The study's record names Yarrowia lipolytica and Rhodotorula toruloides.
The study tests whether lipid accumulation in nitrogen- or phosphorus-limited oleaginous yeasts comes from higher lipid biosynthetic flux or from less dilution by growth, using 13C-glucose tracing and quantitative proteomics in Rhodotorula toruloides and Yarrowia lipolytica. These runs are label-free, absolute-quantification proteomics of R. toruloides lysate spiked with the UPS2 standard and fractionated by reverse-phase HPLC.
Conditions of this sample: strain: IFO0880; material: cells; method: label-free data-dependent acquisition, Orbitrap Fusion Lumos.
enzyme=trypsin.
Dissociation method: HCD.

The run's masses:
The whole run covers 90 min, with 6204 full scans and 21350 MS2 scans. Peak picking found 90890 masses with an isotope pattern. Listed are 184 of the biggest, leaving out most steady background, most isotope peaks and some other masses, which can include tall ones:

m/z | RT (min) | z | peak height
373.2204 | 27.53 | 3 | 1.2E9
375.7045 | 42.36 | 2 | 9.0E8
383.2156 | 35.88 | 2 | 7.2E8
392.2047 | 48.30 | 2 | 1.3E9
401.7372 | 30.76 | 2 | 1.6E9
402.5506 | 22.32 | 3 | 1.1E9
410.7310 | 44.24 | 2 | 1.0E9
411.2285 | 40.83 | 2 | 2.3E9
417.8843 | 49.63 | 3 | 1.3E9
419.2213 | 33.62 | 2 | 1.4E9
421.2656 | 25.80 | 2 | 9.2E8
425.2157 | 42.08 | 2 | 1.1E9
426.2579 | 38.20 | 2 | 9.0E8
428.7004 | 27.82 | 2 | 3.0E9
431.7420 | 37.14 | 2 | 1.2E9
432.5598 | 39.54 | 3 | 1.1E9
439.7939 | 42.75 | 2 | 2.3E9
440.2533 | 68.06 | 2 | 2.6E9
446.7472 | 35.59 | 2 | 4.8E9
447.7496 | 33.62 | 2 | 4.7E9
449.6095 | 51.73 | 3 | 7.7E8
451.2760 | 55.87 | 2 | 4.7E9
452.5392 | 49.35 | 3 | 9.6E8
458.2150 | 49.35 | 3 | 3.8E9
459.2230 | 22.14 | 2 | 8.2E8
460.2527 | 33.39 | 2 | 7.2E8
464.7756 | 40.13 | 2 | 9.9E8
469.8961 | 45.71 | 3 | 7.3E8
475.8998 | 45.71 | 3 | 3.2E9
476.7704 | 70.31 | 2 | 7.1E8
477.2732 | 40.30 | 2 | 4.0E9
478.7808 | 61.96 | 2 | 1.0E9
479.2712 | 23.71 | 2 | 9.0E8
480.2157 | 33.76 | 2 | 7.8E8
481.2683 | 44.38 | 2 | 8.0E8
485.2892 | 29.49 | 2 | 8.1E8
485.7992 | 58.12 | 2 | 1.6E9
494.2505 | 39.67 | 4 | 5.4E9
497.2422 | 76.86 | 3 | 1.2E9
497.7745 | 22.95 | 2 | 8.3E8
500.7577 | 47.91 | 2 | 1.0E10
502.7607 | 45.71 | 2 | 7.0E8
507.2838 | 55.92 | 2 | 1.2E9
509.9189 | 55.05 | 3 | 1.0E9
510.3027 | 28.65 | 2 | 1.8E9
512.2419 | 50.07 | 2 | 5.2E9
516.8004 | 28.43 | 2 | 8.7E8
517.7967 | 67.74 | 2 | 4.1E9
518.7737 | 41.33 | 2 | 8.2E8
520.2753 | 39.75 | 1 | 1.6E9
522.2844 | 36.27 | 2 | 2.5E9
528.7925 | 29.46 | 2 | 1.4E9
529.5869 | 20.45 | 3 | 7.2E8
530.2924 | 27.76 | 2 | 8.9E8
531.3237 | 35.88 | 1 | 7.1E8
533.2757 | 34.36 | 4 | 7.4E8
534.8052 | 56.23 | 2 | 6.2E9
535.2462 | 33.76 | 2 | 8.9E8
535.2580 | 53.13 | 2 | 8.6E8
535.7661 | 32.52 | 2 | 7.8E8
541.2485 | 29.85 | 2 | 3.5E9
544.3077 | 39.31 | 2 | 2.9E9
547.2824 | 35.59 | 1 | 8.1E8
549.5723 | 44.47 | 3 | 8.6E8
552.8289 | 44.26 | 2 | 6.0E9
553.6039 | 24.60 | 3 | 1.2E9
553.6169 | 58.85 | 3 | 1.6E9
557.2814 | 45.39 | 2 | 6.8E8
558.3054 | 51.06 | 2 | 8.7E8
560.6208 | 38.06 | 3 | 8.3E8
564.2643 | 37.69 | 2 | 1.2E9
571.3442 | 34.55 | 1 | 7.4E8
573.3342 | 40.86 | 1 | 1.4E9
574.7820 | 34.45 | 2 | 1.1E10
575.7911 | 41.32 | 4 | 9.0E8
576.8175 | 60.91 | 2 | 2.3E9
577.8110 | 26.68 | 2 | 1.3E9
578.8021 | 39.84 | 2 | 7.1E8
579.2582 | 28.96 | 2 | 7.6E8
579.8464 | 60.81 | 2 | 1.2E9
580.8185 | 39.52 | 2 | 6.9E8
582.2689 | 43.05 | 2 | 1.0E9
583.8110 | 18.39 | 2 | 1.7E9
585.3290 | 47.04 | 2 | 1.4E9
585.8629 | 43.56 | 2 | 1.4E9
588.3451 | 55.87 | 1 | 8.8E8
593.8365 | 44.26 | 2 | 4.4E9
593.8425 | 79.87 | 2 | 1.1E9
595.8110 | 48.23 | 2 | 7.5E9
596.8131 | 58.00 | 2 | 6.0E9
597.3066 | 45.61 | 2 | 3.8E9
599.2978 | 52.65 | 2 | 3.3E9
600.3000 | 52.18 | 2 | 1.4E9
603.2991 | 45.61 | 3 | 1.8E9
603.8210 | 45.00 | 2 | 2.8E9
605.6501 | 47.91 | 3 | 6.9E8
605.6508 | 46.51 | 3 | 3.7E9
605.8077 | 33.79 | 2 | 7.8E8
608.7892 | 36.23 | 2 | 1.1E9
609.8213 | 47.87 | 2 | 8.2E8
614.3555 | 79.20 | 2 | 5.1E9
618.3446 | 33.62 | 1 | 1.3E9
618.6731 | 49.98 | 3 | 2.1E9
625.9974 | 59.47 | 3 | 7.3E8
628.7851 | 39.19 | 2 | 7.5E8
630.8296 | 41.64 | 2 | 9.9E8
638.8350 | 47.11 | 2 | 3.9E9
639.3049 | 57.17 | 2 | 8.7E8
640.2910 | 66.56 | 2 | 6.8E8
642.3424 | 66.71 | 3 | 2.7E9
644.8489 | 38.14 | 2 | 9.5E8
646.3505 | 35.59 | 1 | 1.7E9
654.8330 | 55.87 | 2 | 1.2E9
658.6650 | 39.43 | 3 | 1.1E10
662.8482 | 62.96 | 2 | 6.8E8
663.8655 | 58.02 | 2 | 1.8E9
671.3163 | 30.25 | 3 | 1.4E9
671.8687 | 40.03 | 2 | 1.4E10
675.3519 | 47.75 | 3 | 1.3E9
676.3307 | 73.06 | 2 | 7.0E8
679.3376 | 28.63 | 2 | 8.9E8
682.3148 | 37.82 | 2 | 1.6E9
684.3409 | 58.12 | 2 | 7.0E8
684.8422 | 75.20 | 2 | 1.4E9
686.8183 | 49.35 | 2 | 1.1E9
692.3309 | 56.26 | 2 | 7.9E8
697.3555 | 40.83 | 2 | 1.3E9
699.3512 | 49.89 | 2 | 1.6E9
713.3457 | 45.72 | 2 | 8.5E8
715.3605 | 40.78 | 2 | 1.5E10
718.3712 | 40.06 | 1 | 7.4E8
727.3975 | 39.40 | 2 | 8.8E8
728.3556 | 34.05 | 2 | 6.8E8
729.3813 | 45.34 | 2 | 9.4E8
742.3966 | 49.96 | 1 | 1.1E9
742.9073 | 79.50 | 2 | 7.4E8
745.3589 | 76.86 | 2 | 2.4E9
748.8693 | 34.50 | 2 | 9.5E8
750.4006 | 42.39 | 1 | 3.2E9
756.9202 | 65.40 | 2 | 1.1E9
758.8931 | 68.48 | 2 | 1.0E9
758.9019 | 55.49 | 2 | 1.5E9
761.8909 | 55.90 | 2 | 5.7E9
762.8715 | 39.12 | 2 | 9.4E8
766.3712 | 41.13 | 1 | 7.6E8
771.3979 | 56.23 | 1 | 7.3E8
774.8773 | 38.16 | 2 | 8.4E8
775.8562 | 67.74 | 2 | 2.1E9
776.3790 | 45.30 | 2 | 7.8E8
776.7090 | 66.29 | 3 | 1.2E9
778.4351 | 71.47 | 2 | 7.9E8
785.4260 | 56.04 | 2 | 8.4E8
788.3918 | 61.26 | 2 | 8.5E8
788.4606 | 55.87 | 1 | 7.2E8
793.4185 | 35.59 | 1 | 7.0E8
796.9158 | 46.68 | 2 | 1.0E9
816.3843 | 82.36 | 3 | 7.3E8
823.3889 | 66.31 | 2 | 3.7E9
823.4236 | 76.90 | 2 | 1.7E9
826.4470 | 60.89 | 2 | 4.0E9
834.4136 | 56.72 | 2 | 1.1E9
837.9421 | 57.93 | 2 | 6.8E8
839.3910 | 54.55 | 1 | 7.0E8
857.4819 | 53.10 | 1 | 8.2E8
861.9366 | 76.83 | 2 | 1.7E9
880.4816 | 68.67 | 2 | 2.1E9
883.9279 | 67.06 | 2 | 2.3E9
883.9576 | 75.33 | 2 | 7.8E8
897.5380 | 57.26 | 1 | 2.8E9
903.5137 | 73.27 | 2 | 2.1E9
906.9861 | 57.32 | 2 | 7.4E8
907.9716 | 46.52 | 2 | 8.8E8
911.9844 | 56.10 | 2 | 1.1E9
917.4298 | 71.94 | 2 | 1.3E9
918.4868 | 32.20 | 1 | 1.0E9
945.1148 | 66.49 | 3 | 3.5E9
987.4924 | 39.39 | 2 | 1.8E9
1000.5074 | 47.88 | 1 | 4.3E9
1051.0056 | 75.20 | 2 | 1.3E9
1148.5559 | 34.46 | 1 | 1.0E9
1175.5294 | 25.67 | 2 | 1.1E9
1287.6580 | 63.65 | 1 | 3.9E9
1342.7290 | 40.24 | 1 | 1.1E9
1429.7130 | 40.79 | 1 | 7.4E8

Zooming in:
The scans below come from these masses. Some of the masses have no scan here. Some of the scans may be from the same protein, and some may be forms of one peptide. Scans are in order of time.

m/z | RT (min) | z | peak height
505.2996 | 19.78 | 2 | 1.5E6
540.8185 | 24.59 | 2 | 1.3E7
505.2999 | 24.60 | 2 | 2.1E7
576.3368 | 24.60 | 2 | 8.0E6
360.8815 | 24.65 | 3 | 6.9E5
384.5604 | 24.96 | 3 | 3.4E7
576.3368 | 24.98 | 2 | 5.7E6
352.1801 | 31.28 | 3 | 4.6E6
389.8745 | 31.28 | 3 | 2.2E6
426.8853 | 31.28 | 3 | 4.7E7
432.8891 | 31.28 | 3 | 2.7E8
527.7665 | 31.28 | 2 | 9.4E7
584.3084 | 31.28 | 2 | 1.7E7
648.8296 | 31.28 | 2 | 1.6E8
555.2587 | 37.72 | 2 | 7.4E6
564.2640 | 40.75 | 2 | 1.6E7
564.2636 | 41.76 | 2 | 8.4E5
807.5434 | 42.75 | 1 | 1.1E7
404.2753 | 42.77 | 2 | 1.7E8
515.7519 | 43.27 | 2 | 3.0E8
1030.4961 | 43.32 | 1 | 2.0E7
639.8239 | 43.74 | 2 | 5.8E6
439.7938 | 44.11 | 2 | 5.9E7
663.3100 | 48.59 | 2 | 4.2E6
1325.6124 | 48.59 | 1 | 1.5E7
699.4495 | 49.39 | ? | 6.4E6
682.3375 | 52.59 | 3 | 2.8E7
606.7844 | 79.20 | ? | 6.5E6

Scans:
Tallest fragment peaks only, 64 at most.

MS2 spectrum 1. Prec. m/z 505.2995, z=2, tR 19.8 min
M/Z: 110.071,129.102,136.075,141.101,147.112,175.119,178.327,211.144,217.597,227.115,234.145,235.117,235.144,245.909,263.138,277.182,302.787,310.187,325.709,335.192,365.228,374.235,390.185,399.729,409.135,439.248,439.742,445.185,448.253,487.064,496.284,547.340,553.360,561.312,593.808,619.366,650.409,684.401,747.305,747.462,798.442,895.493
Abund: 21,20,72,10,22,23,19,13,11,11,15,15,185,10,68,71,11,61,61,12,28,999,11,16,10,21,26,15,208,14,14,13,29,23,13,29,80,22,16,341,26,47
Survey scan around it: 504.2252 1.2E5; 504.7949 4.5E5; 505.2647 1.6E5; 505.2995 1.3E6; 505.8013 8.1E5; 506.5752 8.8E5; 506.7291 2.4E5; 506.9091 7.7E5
Peak labels:
  147.112 y1+
  553.360 y4+
  277.182 y4++
  650.409 y5+
  325.709 y5++
  747.462 y6+
  374.235 y6++
  263.138 b2+
  129.102 y1-H2O+
  235.144 a2+
  235.117 internal PH
  110.071 Imm-H
  136.075 Imm-Y
Leading candidate: YVPPHLRK - favoured

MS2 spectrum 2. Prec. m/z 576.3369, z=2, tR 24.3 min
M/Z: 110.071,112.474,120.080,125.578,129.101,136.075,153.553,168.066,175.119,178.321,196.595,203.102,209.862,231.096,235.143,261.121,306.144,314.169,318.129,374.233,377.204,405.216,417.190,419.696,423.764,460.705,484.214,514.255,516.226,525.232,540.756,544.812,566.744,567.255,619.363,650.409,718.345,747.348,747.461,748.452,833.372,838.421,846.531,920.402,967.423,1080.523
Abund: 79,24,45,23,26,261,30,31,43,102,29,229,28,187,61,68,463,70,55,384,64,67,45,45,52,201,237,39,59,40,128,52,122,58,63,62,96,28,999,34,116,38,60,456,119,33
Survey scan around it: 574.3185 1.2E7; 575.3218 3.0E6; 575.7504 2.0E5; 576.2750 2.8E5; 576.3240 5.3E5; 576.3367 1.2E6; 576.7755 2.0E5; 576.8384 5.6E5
Peak labels:
  650.409 y5+
  747.461 y6+
  374.233 y6++
  846.531 y7+
  423.764 y7++
  306.144 b3+
  405.216 b4+
  129.101 y1-H2O+
  110.071 Imm-H
  136.075 Imm-Y
Leading candidate: AAYVPPHLRK - probable

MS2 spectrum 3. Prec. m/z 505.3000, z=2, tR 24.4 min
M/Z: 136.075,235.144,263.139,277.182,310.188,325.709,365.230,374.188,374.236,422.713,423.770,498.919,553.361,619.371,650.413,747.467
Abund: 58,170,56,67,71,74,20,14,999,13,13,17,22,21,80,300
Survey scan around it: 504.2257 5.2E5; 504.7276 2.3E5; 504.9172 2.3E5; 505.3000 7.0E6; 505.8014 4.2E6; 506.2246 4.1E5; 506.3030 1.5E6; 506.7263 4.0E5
Relative to scan 2, the neutral mass is about 142.07 Da lighter. Shared peaks include that scan's y5+, y6+, y6++ and y7++. Moved by the same mass: scan 2's b4+ to 263.139 (b2+ here).
Peak labels:
  553.361 y4+
  277.182 y4++
  650.413 y5+
  325.709 y5++
  747.467 y6+
  374.236 y6++
  423.770 y7++
  263.139 b2+
  235.144 a2+
  136.075 Imm-Y
Leading candidate: YVPPHLRK - probable

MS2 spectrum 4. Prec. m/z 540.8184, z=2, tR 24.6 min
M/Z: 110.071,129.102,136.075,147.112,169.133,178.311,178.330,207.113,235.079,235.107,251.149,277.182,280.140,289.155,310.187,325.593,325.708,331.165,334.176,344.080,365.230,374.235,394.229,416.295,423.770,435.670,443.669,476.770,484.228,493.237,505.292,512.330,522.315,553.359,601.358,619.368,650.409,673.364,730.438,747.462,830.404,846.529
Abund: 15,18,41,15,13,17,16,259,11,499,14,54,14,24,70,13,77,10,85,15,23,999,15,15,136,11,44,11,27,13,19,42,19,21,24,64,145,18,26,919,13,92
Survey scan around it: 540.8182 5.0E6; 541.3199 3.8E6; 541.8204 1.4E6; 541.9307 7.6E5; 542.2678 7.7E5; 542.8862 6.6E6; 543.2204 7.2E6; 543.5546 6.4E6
Against scan 3, this peptide measures about 71.04 Da heavier. Shared peaks include that scan's y4+, y4++, y5+, y5++, y6+, y6++ and y7++. Moved by the same mass: scan 3's b2+ to 334.176 (b3+ here).
Peak labels:
  147.112 y1+
  416.295 y3+
  553.359 y4+
  277.182 y4++
  650.409 y5+
  325.708 y5++
  747.462 y6+
  374.235 y6++
  846.529 y7+
  423.770 y7++
  235.107 b2+
  334.176 b3+
  129.102 y1-H2O+
  730.438 y6-NH3+
  207.113 a2+
  251.149 internal HL
  601.358 internal PPHLR
  110.071 Imm-H
  136.075 Imm-Y
Leading candidate: AYVPPHLRK - secure

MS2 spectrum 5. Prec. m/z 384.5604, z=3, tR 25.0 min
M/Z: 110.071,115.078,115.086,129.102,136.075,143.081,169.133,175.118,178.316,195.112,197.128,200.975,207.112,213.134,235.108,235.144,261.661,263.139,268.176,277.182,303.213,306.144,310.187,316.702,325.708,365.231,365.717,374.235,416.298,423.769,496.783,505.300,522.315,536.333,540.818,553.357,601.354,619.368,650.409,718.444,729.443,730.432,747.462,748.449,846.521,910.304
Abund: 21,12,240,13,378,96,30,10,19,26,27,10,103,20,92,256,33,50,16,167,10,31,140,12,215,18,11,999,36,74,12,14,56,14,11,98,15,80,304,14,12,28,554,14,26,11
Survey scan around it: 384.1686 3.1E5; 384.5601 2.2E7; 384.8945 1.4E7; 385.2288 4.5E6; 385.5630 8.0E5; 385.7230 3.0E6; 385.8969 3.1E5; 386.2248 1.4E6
The same neutral mass as scan 2, in a different charge state. Recurring here: that scan's b3+, y5+, y6+, y6++ and y7++.
Peak labels:
  303.213 y2+
  416.298 y3+
  553.357 y4+
  277.182 y4++
  650.409 y5+
  325.708 y5++
  747.462 y6+
  374.235 y6++
  423.769 y7++
  505.300 y8++
  540.818 y9++
  143.081 b2+
  306.144 b3+
  129.102 y1-H2O+
  536.333 y4-NH3+
  730.432 y6-NH3+
  365.717 y6-NH3++
  496.783 y8-NH3++
  115.086 a2+
  169.133 internal VP-CO
  195.112 internal PP
  197.128 internal VP
  207.112 internal AY-CO
  235.108 internal AY
  235.144 internal YV-CO
  263.139 internal YV
  601.354 internal PPHLR
  110.071 Imm-H
  136.075 Imm-Y
Leading candidate: AAYVPPHLRK - secure

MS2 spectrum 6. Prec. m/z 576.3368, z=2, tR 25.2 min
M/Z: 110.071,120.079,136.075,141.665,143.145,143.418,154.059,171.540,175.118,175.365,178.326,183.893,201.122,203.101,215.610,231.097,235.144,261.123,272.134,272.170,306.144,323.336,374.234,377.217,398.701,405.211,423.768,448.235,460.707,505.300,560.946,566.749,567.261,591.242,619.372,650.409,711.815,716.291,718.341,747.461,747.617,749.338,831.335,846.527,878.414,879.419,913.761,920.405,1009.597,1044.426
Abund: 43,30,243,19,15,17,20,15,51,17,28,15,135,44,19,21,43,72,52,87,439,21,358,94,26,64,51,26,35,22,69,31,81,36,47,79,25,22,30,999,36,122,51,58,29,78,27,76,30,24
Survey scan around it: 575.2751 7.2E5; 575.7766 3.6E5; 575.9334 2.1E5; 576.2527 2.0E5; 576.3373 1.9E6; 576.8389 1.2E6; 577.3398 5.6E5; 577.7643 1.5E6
The same precursor as scan 2. Shared peaks include that scan's b3+, b4+, y5+, y6+, y6++, y7+ and y7++.
Peak labels:
  650.409 y5+
  747.461 y6+
  374.234 y6++
  846.527 y7+
  423.768 y7++
  1009.597 y8+
  505.300 y8++
  306.144 b3+
  405.211 b4+
  377.217 a4+
  110.071 Imm-H
  136.075 Imm-Y
Leading candidate: AAYVPPHLRK - probable

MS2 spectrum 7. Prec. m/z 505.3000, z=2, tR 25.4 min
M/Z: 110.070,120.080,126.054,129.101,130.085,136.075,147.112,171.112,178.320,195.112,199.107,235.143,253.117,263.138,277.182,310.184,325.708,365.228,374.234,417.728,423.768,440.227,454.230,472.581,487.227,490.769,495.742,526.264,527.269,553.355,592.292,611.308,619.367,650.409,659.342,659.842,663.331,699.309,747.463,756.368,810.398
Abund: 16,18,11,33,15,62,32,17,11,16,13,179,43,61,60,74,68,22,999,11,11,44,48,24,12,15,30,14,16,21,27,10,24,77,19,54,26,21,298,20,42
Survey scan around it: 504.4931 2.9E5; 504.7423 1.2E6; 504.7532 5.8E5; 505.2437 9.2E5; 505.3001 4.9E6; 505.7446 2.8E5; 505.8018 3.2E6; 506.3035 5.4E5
Same precursor as scan 3. The peaks in common include scan 3's b2+, y4+, y4++, y5+, y5++, y6+, y6++ and y7++.
Peak labels:
  147.112 y1+
  553.355 y4+
  277.182 y4++
  650.409 y5+
  325.708 y5++
  747.463 y6+
  374.234 y6++
  423.768 y7++
  263.138 b2+
  129.101 y1-H2O+
  130.085 y1-NH3+
  235.143 a2+
  195.112 internal PP
  110.070 Imm-H
  136.075 Imm-Y
Leading candidate: YVPPHLRK - probable

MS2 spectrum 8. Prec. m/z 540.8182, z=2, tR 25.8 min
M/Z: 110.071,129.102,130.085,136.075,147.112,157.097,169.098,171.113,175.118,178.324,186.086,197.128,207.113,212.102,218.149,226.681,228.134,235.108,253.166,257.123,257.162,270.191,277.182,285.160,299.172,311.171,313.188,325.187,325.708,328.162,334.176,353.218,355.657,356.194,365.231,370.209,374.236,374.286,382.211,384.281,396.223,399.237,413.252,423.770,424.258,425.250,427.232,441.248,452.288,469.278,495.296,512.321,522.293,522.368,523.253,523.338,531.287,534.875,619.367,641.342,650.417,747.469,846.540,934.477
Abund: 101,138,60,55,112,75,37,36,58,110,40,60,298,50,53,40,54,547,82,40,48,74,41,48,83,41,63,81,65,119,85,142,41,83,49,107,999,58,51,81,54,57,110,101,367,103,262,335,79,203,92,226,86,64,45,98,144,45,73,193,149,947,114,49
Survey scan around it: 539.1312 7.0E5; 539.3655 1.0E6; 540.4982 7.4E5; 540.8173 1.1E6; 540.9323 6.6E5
Same precursor as scan 4. Shared peaks include that scan's y1+, y4++, y5+, y5++, y6+, y6++, y7+ and y7++.
Peak labels:
  147.112 y1+
  277.182 y4++
  650.417 y5+
  325.708 y5++
  747.469 y6+
  374.236 y6++
  846.540 y7+
  423.770 y7++
  235.108 b2+
  334.176 b3+
  129.102 y1-H2O+
  130.085 y1-NH3+
  207.113 a2+
  197.128 internal VP
  270.191 internal LR
  110.071 Imm-H
  136.075 Imm-Y
Leading candidate: AYVPPHLRK - secure

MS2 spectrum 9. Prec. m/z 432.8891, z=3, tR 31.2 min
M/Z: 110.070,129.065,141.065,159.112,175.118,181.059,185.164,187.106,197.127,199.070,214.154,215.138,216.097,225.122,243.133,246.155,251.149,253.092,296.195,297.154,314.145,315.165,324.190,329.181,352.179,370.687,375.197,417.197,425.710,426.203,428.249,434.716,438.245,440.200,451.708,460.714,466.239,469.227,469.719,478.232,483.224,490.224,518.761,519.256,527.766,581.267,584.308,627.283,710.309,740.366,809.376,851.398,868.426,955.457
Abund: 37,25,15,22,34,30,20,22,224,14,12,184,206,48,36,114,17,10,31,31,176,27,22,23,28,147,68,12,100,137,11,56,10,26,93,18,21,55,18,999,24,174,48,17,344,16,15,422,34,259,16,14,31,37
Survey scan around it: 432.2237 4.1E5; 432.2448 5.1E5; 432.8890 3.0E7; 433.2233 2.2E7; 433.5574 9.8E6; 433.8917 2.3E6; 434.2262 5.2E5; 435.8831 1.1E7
Peak labels:
  175.118 y1+
  246.155 y2+
  375.197 y3+
  490.224 y4+
  627.283 y5+
  314.145 y5++
  740.366 y6+
  370.687 y6++
  868.426 y7+
  434.716 y7++
  955.457 y8+
  478.232 y8++
  527.766 y9++
  352.179 y9+++
  584.308 y10++
  243.133 b2+
  851.398 y7-NH3+
  425.710 y7-H2O++
  426.203 y7-NH3++
  469.227 y8-H2O++
  469.719 y8-NH3++
  518.761 y9-H2O++
  519.256 y9-NH3++
  225.122 b2-H2O+
  324.190 b3-H2O+
  215.138 a2+
  159.112 internal VS-CO
  187.106 internal VS
  216.097 internal SQ
  251.149 internal IH
  253.092 internal HD
  297.154 internal VSQ-H2O
  315.165 internal VSQ
  329.181 internal SQI
  428.249 internal LVSQ
  466.239 internal SQIH
  110.070 Imm-H
Leading candidate: ELVSQIHDEAR - secure

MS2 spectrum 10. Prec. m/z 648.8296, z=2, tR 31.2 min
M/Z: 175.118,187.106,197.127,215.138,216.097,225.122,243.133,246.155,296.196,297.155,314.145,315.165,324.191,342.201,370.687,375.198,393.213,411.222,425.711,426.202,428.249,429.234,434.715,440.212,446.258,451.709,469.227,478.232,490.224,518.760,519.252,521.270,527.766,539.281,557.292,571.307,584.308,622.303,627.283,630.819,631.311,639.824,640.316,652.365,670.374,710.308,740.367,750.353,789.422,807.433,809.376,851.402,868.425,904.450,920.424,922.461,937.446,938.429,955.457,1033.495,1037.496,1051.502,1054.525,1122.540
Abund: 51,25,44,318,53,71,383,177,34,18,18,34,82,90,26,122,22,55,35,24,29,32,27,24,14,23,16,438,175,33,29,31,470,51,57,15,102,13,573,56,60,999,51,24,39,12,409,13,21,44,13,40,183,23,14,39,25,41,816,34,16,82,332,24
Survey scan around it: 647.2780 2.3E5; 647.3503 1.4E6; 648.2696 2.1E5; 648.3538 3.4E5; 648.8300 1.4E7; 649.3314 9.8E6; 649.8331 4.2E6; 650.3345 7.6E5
The same neutral mass as scan 9, in a different charge state and at about the same time. Recurring here: that scan's y6+, y6++, y7+, y7++, y8+, y8++, y9++ and y10++.
Peak labels:
  175.118 y1+
  246.155 y2+
  375.198 y3+
  490.224 y4+
  627.283 y5+
  314.145 y5++
  740.367 y6+
  370.687 y6++
  868.425 y7+
  434.715 y7++
  955.457 y8+
  478.232 y8++
  1054.525 y9+
  527.766 y9++
  584.308 y10++
  243.133 b2+
  342.201 b3+
  429.234 b4+
  557.292 b5+
  670.374 b6+
  807.433 b7+
  922.461 b8+
  1051.502 b9+
  1122.540 b10+
  851.402 y7-NH3+
  425.711 y7-H2O++
  426.202 y7-NH3++
  937.446 y8-H2O+
  938.429 y8-NH3+
  469.227 y8-H2O++
  1037.496 y9-NH3+
  518.760 y9-H2O++
  519.252 y9-NH3++
  225.122 b2-H2O+
  324.191 b3-H2O+
  411.222 b4-H2O+
  539.281 b5-H2O+
  652.365 b6-H2O+
  789.422 b7-H2O+
  904.450 b8-H2O+
  1033.495 b9-H2O+
  215.138 a2+
  639.824 parent-H2O++
  640.316 parent-NH3++
  187.106 internal VS
  216.097 internal SQ
  297.155 internal VSQ-H2O
  315.165 internal VSQ
  428.249 internal LVSQ
Leading candidate: ELVSQIHDEAR - secure

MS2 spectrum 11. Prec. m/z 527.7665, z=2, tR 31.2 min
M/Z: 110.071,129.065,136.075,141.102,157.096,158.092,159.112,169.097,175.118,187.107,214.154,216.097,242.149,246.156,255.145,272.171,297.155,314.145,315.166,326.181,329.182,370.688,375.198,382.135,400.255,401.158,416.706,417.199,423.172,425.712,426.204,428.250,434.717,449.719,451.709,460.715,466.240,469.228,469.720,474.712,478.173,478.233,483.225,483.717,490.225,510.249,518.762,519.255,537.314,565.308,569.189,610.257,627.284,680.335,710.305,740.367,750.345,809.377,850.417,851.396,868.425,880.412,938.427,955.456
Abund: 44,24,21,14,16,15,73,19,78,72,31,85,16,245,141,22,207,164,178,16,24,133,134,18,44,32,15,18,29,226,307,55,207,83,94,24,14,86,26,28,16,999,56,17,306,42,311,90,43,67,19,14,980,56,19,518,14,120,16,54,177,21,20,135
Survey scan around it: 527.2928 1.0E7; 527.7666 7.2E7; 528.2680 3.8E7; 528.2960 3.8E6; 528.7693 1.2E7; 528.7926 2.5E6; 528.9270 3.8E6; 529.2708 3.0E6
Against scan 10, the neutral mass is about 242.13 Da lighter. The two peak together, so the shorter may have broken off the longer in the ion source. Recurring here: that scan's y5+, y5++, y6+, y6++, y7+, y7++, y8+ and y8++. Shifted by that mass: scan 10's b4+ to 187.107 (b2+ here), b5+ to 315.166 (b3+ here), b6+ to 428.250 (b4+ here), b7+ to 565.308 (b5+ here), b8+ to 680.335 (b6+ here).
Peak labels:
  175.118 y1+
  246.156 y2+
  375.198 y3+
  490.225 y4+
  627.284 y5+
  314.145 y5++
  740.367 y6+
  370.688 y6++
  868.425 y7+
  434.717 y7++
  955.456 y8+
  478.233 y8++
  187.107 b2+
  315.166 b3+
  428.250 b4+
  565.308 b5+
  680.335 b6+
  809.377 b7+
  880.412 b8+
  158.092 y1-NH3+
  610.257 y5-NH3+
  850.417 y7-H2O+
  851.396 y7-NH3+
  425.712 y7-H2O++
  426.204 y7-NH3++
  938.427 y8-NH3+
  469.228 y8-H2O++
  469.720 y8-NH3++
  169.097 b2-H2O+
  297.155 b3-H2O+
  159.112 a2+
  400.255 a4+
  537.314 a5+
  518.762 parent-H2O++
  519.255 parent-NH3++
  214.154 internal QI-CO
  216.097 internal SQ
  242.149 internal QI
  329.182 internal SQI
  382.135 internal HDE
  466.240 internal SQIH
  110.071 Imm-H
Leading candidate: VSQIHDEAR - secure

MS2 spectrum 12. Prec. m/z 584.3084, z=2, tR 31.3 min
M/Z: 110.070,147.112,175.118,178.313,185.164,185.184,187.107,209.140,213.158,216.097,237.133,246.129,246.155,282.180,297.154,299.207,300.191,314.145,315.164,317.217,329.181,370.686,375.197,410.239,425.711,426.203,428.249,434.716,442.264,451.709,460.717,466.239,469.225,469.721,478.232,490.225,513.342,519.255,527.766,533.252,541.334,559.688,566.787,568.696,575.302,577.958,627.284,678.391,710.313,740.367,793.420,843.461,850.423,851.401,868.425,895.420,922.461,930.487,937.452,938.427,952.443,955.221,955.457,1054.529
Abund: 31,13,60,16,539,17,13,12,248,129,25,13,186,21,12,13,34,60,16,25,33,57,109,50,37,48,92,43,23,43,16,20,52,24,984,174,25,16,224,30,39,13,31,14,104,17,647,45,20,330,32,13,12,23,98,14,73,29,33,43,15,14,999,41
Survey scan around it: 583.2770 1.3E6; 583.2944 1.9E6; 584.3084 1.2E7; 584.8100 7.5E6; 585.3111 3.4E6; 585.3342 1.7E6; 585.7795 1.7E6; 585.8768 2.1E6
Compared with scan 11, the neutral mass is about 113.08 Da heavier. The two peak together, so the shorter may have broken off the longer in the ion source. Shared peaks include scan 11's y5+, y5++, y6+, y6++, y7+, y7++, y8+ and y8++. Shifted by that mass: that scan's b2+ to 300.191 (b3+ here), b3+ to 428.249 (b4+ here), b4+ to 541.334 (b5+ here), b5+ to 678.391 (b6+ here), b6+ to 793.420 (b7+ here).
Peak labels:
  175.118 y1+
  246.155 y2+
  375.197 y3+
  490.225 y4+
  627.284 y5+
  314.145 y5++
  740.367 y6+
  370.686 y6++
  868.425 y7+
  434.716 y7++
  955.457 y8+
  478.232 y8++
  1054.529 y9+
  527.766 y9++
  213.158 b2+
  300.191 b3+
  428.249 b4+
  541.334 b5+
  678.391 b6+
  793.420 b7+
  922.461 b8+
  851.401 y7-NH3+
  425.711 y7-H2O++
  426.203 y7-NH3++
  937.452 y8-H2O+
  938.427 y8-NH3+
  469.225 y8-H2O++
  469.721 y8-NH3++
  519.255 y9-NH3++
  282.180 b3-H2O+
  410.239 b4-H2O+
  185.164 a2+
  513.342 a5+
  575.302 parent-H2O++
  187.107 internal VS
  216.097 internal SQ
  297.154 internal VSQ-H2O
  315.164 internal VSQ
  329.181 internal SQI
  466.239 internal SQIH
  110.070 Imm-H
Leading candidate: LVSQIHDEAR - secure

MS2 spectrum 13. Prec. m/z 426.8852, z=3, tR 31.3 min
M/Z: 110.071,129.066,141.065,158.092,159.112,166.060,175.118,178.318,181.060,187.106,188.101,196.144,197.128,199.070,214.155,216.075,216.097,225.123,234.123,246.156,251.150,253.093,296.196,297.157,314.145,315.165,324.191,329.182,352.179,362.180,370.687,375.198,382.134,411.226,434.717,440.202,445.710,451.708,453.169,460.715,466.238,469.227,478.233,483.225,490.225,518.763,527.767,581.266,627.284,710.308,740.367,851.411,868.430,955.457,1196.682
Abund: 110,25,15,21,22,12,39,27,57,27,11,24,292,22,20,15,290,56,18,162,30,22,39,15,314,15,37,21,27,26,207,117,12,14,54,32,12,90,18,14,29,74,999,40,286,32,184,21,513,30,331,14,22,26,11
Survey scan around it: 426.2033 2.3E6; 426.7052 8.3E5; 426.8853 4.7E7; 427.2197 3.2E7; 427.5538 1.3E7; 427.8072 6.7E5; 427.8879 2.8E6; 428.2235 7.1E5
Against scan 10, this peptide measures about 18.01 Da lighter. Shared peaks include that scan's y5++, y6+, y6++, y7+, y7++, y8+, y8++ and y9++. Shifted by that mass: that scan's b2+ to 225.123, b3+ to 324.191, b4+ to 411.226.
Peak labels:
  175.118 y1+
  246.156 y2+
  375.198 y3+
  188.101 y3++
  490.225 y4+
  627.284 y5+
  314.145 y5++
  740.367 y6+
  370.687 y6++
  868.430 y7+
  434.717 y7++
  955.457 y8+
  478.233 y8++
  527.767 y9++
  352.179 y9+++
  225.123 b2+
  324.191 b3+
  411.226 b4+
  158.092 y1-NH3+
  469.227 y8-H2O++
  518.763 y9-H2O++
  197.128 a2+
  296.196 a3+
  159.112 internal VS-CO
  187.106 internal VS
  216.097 internal SQ
  251.150 internal IH
  253.093 internal HD
  297.157 internal VSQ-H2O
  315.165 internal VSQ
  329.182 internal SQI
  382.134 internal HDE
  453.169 internal HDEA
  466.238 internal SQIH
  110.071 Imm-H
Leading candidate: [-18.0106]-ELVSQIHDEAR - favoured

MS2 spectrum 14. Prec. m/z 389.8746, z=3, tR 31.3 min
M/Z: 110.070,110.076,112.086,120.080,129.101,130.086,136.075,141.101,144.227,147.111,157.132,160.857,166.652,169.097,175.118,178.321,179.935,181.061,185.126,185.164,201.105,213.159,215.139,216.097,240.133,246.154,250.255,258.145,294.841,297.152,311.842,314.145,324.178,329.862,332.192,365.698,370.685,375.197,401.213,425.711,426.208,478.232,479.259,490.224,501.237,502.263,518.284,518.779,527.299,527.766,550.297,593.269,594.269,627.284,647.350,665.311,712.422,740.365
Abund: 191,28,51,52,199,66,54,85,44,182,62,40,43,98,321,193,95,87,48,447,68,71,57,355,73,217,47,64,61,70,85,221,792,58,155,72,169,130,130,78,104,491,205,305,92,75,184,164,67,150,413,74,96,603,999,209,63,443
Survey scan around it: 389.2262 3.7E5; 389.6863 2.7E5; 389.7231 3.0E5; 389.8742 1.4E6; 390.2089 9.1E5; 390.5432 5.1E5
The same neutral mass as scan 12, at another charge and at about the same time. Recurring here: scan 12's y3+, y4+, y5+, y5++, y6+, y6++, y8++ and y9++.
Peak labels:
  175.118 y1+
  246.154 y2+
  375.197 y3+
  490.224 y4+
  627.284 y5+
  314.145 y5++
  740.365 y6+
  370.685 y6++
  478.232 y8++
  527.766 y9++
  213.159 b2+
  425.711 y7-H2O++
  426.208 y7-NH3++
  185.164 a2+
  110.070 Imm-H
  112.086 Imm-R-NH3
Leading candidate: LVSQIHDEAR - secure

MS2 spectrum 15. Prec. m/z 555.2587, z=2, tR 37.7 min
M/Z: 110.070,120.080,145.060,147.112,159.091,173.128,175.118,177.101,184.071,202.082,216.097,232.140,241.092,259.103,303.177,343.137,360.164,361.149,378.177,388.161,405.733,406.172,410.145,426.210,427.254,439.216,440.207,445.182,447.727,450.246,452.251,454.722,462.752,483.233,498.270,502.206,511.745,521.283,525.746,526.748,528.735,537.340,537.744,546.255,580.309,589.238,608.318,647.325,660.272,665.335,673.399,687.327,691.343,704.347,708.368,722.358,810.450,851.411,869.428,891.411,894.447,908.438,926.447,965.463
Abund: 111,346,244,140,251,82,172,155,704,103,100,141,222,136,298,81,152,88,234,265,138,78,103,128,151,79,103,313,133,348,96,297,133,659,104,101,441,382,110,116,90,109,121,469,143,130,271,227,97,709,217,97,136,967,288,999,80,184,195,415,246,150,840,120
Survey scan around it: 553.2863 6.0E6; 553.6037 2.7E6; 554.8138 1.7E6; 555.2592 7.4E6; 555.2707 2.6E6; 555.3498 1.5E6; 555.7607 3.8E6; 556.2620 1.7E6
Peak labels: none
Leading candidate: unidentified

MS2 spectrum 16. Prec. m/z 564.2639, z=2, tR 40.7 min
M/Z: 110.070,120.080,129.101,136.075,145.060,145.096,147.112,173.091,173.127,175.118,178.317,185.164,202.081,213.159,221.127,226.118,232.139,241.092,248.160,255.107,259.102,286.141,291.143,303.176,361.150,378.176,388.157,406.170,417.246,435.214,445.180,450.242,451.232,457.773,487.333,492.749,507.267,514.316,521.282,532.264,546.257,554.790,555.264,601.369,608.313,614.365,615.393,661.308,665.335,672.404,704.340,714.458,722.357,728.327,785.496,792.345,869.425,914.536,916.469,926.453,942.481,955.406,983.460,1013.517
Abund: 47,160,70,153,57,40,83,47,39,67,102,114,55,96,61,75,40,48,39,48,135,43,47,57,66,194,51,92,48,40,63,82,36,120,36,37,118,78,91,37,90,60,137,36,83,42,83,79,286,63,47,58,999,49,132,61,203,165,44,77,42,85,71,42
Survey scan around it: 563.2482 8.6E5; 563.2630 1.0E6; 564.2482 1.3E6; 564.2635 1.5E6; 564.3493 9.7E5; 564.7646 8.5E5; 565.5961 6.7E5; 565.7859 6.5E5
Peak labels:
  175.118 y1+
  232.139 y2+
  303.176 y3+
  450.242 y4+
  521.282 y5+
  608.313 y6+
  665.335 y7+
  722.357 y8+
  869.425 y9+
  435.214 y9++
  926.453 y10+
  983.460 y11+
  145.060 b2+
  202.081 b3+
  259.102 b4+
  406.170 b5+
  704.340 y8-H2O+
  241.092 b4-H2O+
  388.157 b5-H2O+
  445.180 b6-H2O+
  378.176 a5+
  555.264 parent-H2O++
  120.080 Imm-F
Leading candidate: SGGGFGGSAFAGR - secure

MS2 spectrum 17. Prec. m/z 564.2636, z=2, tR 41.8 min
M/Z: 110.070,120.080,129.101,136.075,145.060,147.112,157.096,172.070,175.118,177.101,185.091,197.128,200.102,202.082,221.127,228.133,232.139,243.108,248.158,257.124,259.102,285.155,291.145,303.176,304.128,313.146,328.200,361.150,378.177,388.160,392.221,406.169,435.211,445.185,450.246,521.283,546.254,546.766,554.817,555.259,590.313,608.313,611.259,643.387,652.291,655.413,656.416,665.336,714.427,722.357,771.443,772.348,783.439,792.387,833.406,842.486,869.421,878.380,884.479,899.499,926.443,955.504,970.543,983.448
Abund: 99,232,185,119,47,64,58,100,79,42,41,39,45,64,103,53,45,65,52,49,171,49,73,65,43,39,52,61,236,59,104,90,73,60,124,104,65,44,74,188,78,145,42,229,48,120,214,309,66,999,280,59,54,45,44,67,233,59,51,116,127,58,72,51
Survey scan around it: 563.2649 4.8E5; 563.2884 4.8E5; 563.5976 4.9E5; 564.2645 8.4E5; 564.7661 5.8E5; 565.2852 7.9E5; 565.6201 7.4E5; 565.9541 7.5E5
Same precursor as scan 16. The peaks in common include scan 16's y4+, y5+, y6+, y7+, y8+, y9+, y9++ and y10+.
Peak labels:
  175.118 y1+
  232.139 y2+
  303.176 y3+
  450.246 y4+
  521.283 y5+
  608.313 y6+
  665.336 y7+
  722.357 y8+
  869.421 y9+
  435.211 y9++
  926.443 y10+
  145.060 b2+
  202.082 b3+
  259.102 b4+
  406.169 b5+
  388.160 b5-H2O+
  445.185 b6-H2O+
  878.380 b11-H2O+
  378.177 a5+
  555.259 parent-H2O++
  172.070 internal GGG
  120.080 Imm-F
Leading candidate: SGGGFGGSAFAGR - secure

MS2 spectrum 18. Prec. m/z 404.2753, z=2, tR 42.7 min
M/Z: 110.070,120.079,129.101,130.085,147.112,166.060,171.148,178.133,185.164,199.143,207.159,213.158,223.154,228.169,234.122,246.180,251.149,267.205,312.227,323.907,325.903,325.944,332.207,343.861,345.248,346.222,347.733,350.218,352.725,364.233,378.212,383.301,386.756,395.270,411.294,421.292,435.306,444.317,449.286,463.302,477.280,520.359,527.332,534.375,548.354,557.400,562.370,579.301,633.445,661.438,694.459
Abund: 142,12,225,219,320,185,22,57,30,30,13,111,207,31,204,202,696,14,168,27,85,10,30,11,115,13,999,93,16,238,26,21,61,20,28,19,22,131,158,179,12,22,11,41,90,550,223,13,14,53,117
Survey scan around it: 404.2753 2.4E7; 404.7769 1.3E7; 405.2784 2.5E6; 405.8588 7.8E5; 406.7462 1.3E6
Peak labels:
  147.112 y1+
  246.180 y2+
  345.248 y3+
  444.317 y4+
  557.400 y5+
  694.459 y6+
  347.733 y6++
  251.149 b2+
  364.233 b3+
  463.302 b4+
  562.370 b5+
  661.438 b6+
  129.101 y1-H2O+
  130.085 y1-NH3+
  228.169 y2-H2O+
  346.222 b3-H2O+
  223.154 a2+
  435.306 a4+
  534.375 a5+
  633.445 a6+
  395.270 parent-H2O++
  171.148 internal VV-CO
  185.164 internal LV-CO
  199.143 internal VV
  213.158 internal LV
  312.227 internal LVV
  350.218 internal HLV
  411.294 internal LVVV
  449.286 internal HLVV
  110.070 Imm-H
Leading candidate: LHLVVVK - secure

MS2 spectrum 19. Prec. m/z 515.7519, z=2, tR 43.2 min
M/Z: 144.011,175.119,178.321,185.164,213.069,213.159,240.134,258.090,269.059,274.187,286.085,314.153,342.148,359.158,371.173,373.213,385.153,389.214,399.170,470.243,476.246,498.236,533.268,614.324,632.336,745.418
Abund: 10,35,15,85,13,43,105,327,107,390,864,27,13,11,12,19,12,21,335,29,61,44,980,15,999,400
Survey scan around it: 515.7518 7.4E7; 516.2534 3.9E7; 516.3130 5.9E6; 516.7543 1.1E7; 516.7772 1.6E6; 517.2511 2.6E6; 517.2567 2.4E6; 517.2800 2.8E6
Peak labels:
  175.119 y1+
  274.187 y2+
  389.214 y3+
  476.246 y4+
  533.268 y5+
  632.336 y6+
  745.418 y7+
  373.213 y7++
  286.085 b2+
  399.170 b3+
  498.236 b4+
  614.324 y6-H2O+
  258.090 a2+
  371.173 a3+
  470.243 a4+
  185.164 internal IV-CO
  213.159 internal IV
  314.153 internal C[+125.0477]I-CO
  342.148 internal C[+125.0477]I
  359.158 internal VGSD
Leading candidate: GC[+125.0477]IVGSDVR - secure

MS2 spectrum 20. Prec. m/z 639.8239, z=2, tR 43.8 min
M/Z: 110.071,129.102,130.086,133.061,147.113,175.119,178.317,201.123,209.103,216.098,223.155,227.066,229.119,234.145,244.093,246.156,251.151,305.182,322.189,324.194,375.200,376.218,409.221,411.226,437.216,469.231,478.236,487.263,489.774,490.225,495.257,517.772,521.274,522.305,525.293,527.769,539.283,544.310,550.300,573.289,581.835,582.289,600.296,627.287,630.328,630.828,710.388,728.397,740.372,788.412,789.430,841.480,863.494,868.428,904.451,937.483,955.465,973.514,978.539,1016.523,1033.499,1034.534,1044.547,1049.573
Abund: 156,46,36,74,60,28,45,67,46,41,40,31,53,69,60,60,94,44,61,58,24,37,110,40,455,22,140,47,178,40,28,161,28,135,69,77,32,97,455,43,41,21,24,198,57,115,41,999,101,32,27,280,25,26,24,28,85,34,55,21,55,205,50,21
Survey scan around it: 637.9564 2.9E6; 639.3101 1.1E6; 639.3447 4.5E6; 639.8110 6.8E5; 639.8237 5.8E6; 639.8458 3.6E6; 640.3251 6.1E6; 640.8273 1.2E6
Relative to scan 10, this peptide measures about 18.01 Da lighter. The peaks in common include scan 10's y3+, y4+, y5+, y6+, y7+, y8+, y8++ and y9++. Moved by the same mass: that scan's b3+ to 324.194, b4+ to 411.226, b5+ to 539.283, b7+ to 789.430, b8+ to 904.451.
Peak labels:
  175.119 y1+
  246.156 y2+
  375.200 y3+
  490.225 y4+
  627.287 y5+
  740.372 y6+
  868.428 y7+
  955.465 y8+
  478.236 y8++
  527.769 y9++
  324.194 b3+
  411.226 b4+
  539.283 b5+
  789.430 b7+
  904.451 b8+
  1033.499 b9+
  469.231 y8-H2O++
  521.274 b5-H2O+
  630.828 parent-H2O++
  110.071 Imm-H
Leading candidate: [-18.0106]-ELVSQIHDEAR - favoured

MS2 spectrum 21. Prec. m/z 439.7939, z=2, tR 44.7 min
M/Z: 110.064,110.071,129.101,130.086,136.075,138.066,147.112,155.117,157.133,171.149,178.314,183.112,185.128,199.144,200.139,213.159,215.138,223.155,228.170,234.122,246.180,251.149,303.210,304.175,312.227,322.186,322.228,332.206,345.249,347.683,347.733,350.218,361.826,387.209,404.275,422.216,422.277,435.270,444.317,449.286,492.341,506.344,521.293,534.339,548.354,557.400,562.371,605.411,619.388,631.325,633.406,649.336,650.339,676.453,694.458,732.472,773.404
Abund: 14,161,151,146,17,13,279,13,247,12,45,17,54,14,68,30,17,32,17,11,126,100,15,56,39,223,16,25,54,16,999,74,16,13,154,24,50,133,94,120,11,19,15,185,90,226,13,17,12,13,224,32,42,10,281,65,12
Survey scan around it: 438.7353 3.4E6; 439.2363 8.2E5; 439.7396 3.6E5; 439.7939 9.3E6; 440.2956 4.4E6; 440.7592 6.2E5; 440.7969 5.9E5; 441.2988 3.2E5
Against scan 18, the neutral mass is about 71.04 Da heavier. Recurring here: scan 18's y1+, y2+, y3+, y4+, y5+, y6+ and y6++. Moved by the same mass: that scan's b2+ to 322.186 (b3+ here), b3+ to 435.270 (b4+ here), b4+ to 534.339 (b5+ here), b5+ to 633.406 (b6+ here), b6+ to 732.472 (b7+ here).
Peak labels:
  147.112 y1+
  246.180 y2+
  345.249 y3+
  444.317 y4+
  557.400 y5+
  694.458 y6+
  347.733 y6++
  404.275 y7++
  185.128 b2+
  322.186 b3+
  435.270 b4+
  534.339 b5+
  633.406 b6+
  732.472 b7+
  129.101 y1-H2O+
  130.086 y1-NH3+
  228.170 y2-H2O+
  304.175 b3-H2O+
  157.133 a2+
  506.344 a5+
  605.411 a6+
  171.149 internal VV-CO
  199.144 internal VV
  213.159 internal LV
  223.155 internal LH-CO
  251.149 internal LH
  312.227 internal LVV
  350.218 internal HLV
  449.286 internal HLVV
  110.071 Imm-H
Leading candidate: ALHLVVVK - secure

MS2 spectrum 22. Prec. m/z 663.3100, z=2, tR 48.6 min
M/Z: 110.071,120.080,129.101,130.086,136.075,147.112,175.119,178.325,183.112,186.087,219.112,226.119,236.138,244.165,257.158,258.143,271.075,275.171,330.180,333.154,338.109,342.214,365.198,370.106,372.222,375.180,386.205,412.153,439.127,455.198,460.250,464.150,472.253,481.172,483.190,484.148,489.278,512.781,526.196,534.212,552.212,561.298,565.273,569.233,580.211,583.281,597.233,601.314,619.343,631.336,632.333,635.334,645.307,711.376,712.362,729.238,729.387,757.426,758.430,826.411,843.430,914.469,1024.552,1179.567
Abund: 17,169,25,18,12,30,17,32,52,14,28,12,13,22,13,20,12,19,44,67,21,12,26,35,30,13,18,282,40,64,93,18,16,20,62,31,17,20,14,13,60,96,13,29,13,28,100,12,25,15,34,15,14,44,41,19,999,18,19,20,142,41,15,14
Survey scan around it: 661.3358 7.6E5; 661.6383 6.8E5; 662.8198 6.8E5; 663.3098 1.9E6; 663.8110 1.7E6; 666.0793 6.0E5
Peak labels:
  147.112 y1+
  275.171 y2+
  460.250 y4+
  561.298 y5+
  632.333 y6+
  729.387 y7+
  365.198 y7++
  843.430 y8+
  914.469 y9+
  412.153 b3+
  483.190 b4+
  597.233 b5+
  129.101 y1-H2O+
  130.086 y1-NH3+
  257.158 y2-H2O+
  258.143 y2-NH3+
  386.205 y3-NH3+
  711.376 y7-H2O+
  712.362 y7-NH3+
  826.411 y8-NH3+
  580.211 b5-NH3+
  455.198 a4+
  186.087 internal AN
  219.112 internal FA
  333.154 internal FAN
  370.106 internal C[+47.9847]FA
  484.148 internal C[+47.9847]FAN
  583.281 internal PATGQQ
  120.080 Imm-F
Leading candidate: LC[+47.9847]FANPATGQQK - probable

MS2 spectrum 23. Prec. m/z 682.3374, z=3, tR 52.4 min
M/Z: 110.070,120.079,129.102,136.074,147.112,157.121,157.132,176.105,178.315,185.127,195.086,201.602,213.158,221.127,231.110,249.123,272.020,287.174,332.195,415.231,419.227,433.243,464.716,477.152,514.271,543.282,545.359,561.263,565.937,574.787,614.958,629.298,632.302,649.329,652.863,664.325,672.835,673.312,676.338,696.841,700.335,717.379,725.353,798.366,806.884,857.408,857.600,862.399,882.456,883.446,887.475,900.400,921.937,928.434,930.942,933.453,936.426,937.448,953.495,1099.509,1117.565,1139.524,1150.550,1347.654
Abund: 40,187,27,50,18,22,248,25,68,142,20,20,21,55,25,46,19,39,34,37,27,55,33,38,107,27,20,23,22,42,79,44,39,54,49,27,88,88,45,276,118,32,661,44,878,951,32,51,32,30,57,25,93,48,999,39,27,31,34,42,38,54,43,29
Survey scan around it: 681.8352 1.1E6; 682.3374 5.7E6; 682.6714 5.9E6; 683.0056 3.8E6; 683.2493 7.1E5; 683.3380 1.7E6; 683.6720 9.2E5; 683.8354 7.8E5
Peak labels:
  514.271 y4+
  629.298 y5+
  700.335 y6+
  928.434 y8+
  464.716 y8++
  1139.524 y10+
  696.841 y12++
  725.353 y13++
  806.884 y14++
  857.408 y15++
  930.942 y16++
  185.127 b2+
  332.195 b3+
  433.243 b4+
  1117.565 b10+
  249.123 y4-NH3++
  561.263 y10-H2O++
  798.366 y14-NH3++
  921.937 y16-H2O++
  415.231 b4-H2O+
  157.132 a2+
  676.338 parent-H2O+++
  120.079 Imm-F
  136.074 Imm-Y
Leading candidate: ALFTYGPRPNPMADNQPR - secure

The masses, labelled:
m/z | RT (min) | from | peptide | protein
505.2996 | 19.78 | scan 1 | YVPPHLRK (uncertain) | RNA helicase (A0A0K3CDW2), if the peptide is right
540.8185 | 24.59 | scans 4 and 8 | AYVPPHLRK | RNA helicase (A0A0K3CDW2)
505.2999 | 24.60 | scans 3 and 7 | YVPPHLRK | RNA helicase (A0A0K3CDW2)
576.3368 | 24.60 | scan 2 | AAYVPPHLRK | RNA helicase (A0A0K3CDW2)
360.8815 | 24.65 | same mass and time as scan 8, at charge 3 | AYVPPHLRK | RNA helicase (A0A0K3CDW2)
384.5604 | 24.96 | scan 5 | AAYVPPHLRK | RNA helicase (A0A0K3CDW2)
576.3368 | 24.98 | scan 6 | AAYVPPHLRK | RNA helicase (A0A0K3CDW2)
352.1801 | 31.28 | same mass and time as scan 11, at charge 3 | VSQIHDEAR | RNA helicase (A0A0K3CDW2)
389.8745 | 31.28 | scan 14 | LVSQIHDEAR | RNA helicase (A0A0K3CDW2)
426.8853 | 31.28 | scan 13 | [-18.0106]-ELVSQIHDEAR (uncertain) | RNA helicase (A0A0K3CDW2), if the peptide is right
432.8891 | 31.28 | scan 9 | ELVSQIHDEAR | RNA helicase (A0A0K3CDW2)
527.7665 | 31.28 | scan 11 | VSQIHDEAR | RNA helicase (A0A0K3CDW2)
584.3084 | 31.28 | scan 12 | LVSQIHDEAR | RNA helicase (A0A0K3CDW2)
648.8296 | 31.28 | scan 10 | ELVSQIHDEAR | RNA helicase (A0A0K3CDW2)
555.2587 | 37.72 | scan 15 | unassigned | -
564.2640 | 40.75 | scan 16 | SGGGFGGSAFAGR | RNA helicase (A0A0K3CDW2)
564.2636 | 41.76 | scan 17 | SGGGFGGSAFAGR | RNA helicase (A0A0K3CDW2)
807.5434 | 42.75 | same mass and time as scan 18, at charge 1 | LHLVVVK | 40S ribosomal protein S6 (A0A061BFS2)
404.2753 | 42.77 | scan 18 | LHLVVVK | 40S ribosomal protein S6 (A0A061BFS2)
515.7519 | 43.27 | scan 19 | GC[+125.0477]IVGSDVR | 40S ribosomal protein S6 (A0A061BFS2)
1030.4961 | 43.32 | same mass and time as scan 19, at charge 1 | GC[+125.0477]IVGSDVR | 40S ribosomal protein S6 (A0A061BFS2)
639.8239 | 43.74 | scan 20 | [-18.0106]-ELVSQIHDEAR (uncertain) | RNA helicase (A0A0K3CDW2), if the peptide is right
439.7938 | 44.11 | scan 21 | ALHLVVVK | 40S ribosomal protein S6 (A0A061BFS2)
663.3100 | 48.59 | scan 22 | LC[+47.9847]FANPATGQQK | 40S ribosomal protein S6 (A0A061BFS2)
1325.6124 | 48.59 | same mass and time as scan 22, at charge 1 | LC[+47.9847]FANPATGQQK | 40S ribosomal protein S6 (A0A061BFS2)
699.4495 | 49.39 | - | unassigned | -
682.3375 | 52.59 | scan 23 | ALFTYGPRPNPMADNQPR | RNA helicase (A0A0K3CDW2)
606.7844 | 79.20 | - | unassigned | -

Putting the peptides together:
- Scans 2, 3, 4, 5, 6, 7, 8, 9, 10, 11, 12, 14, 16, 17 and 23: 8 peptides of RNA helicase (FGENESH: predicted gene_2.381, A0A0K3CDW2). These scans cover residues 28-37, 103-115, 235-252 and 271-281 of its 659 residues. Scans 1, 13 and 20 may belong here too.
- Scans 18, 19, 21 and 22: 4 peptides of 40S ribosomal protein S6 (RHTO0S_20e01816g, A0A061BFS2). These scans cover residues 3-14 and 99-115 of its 238 residues.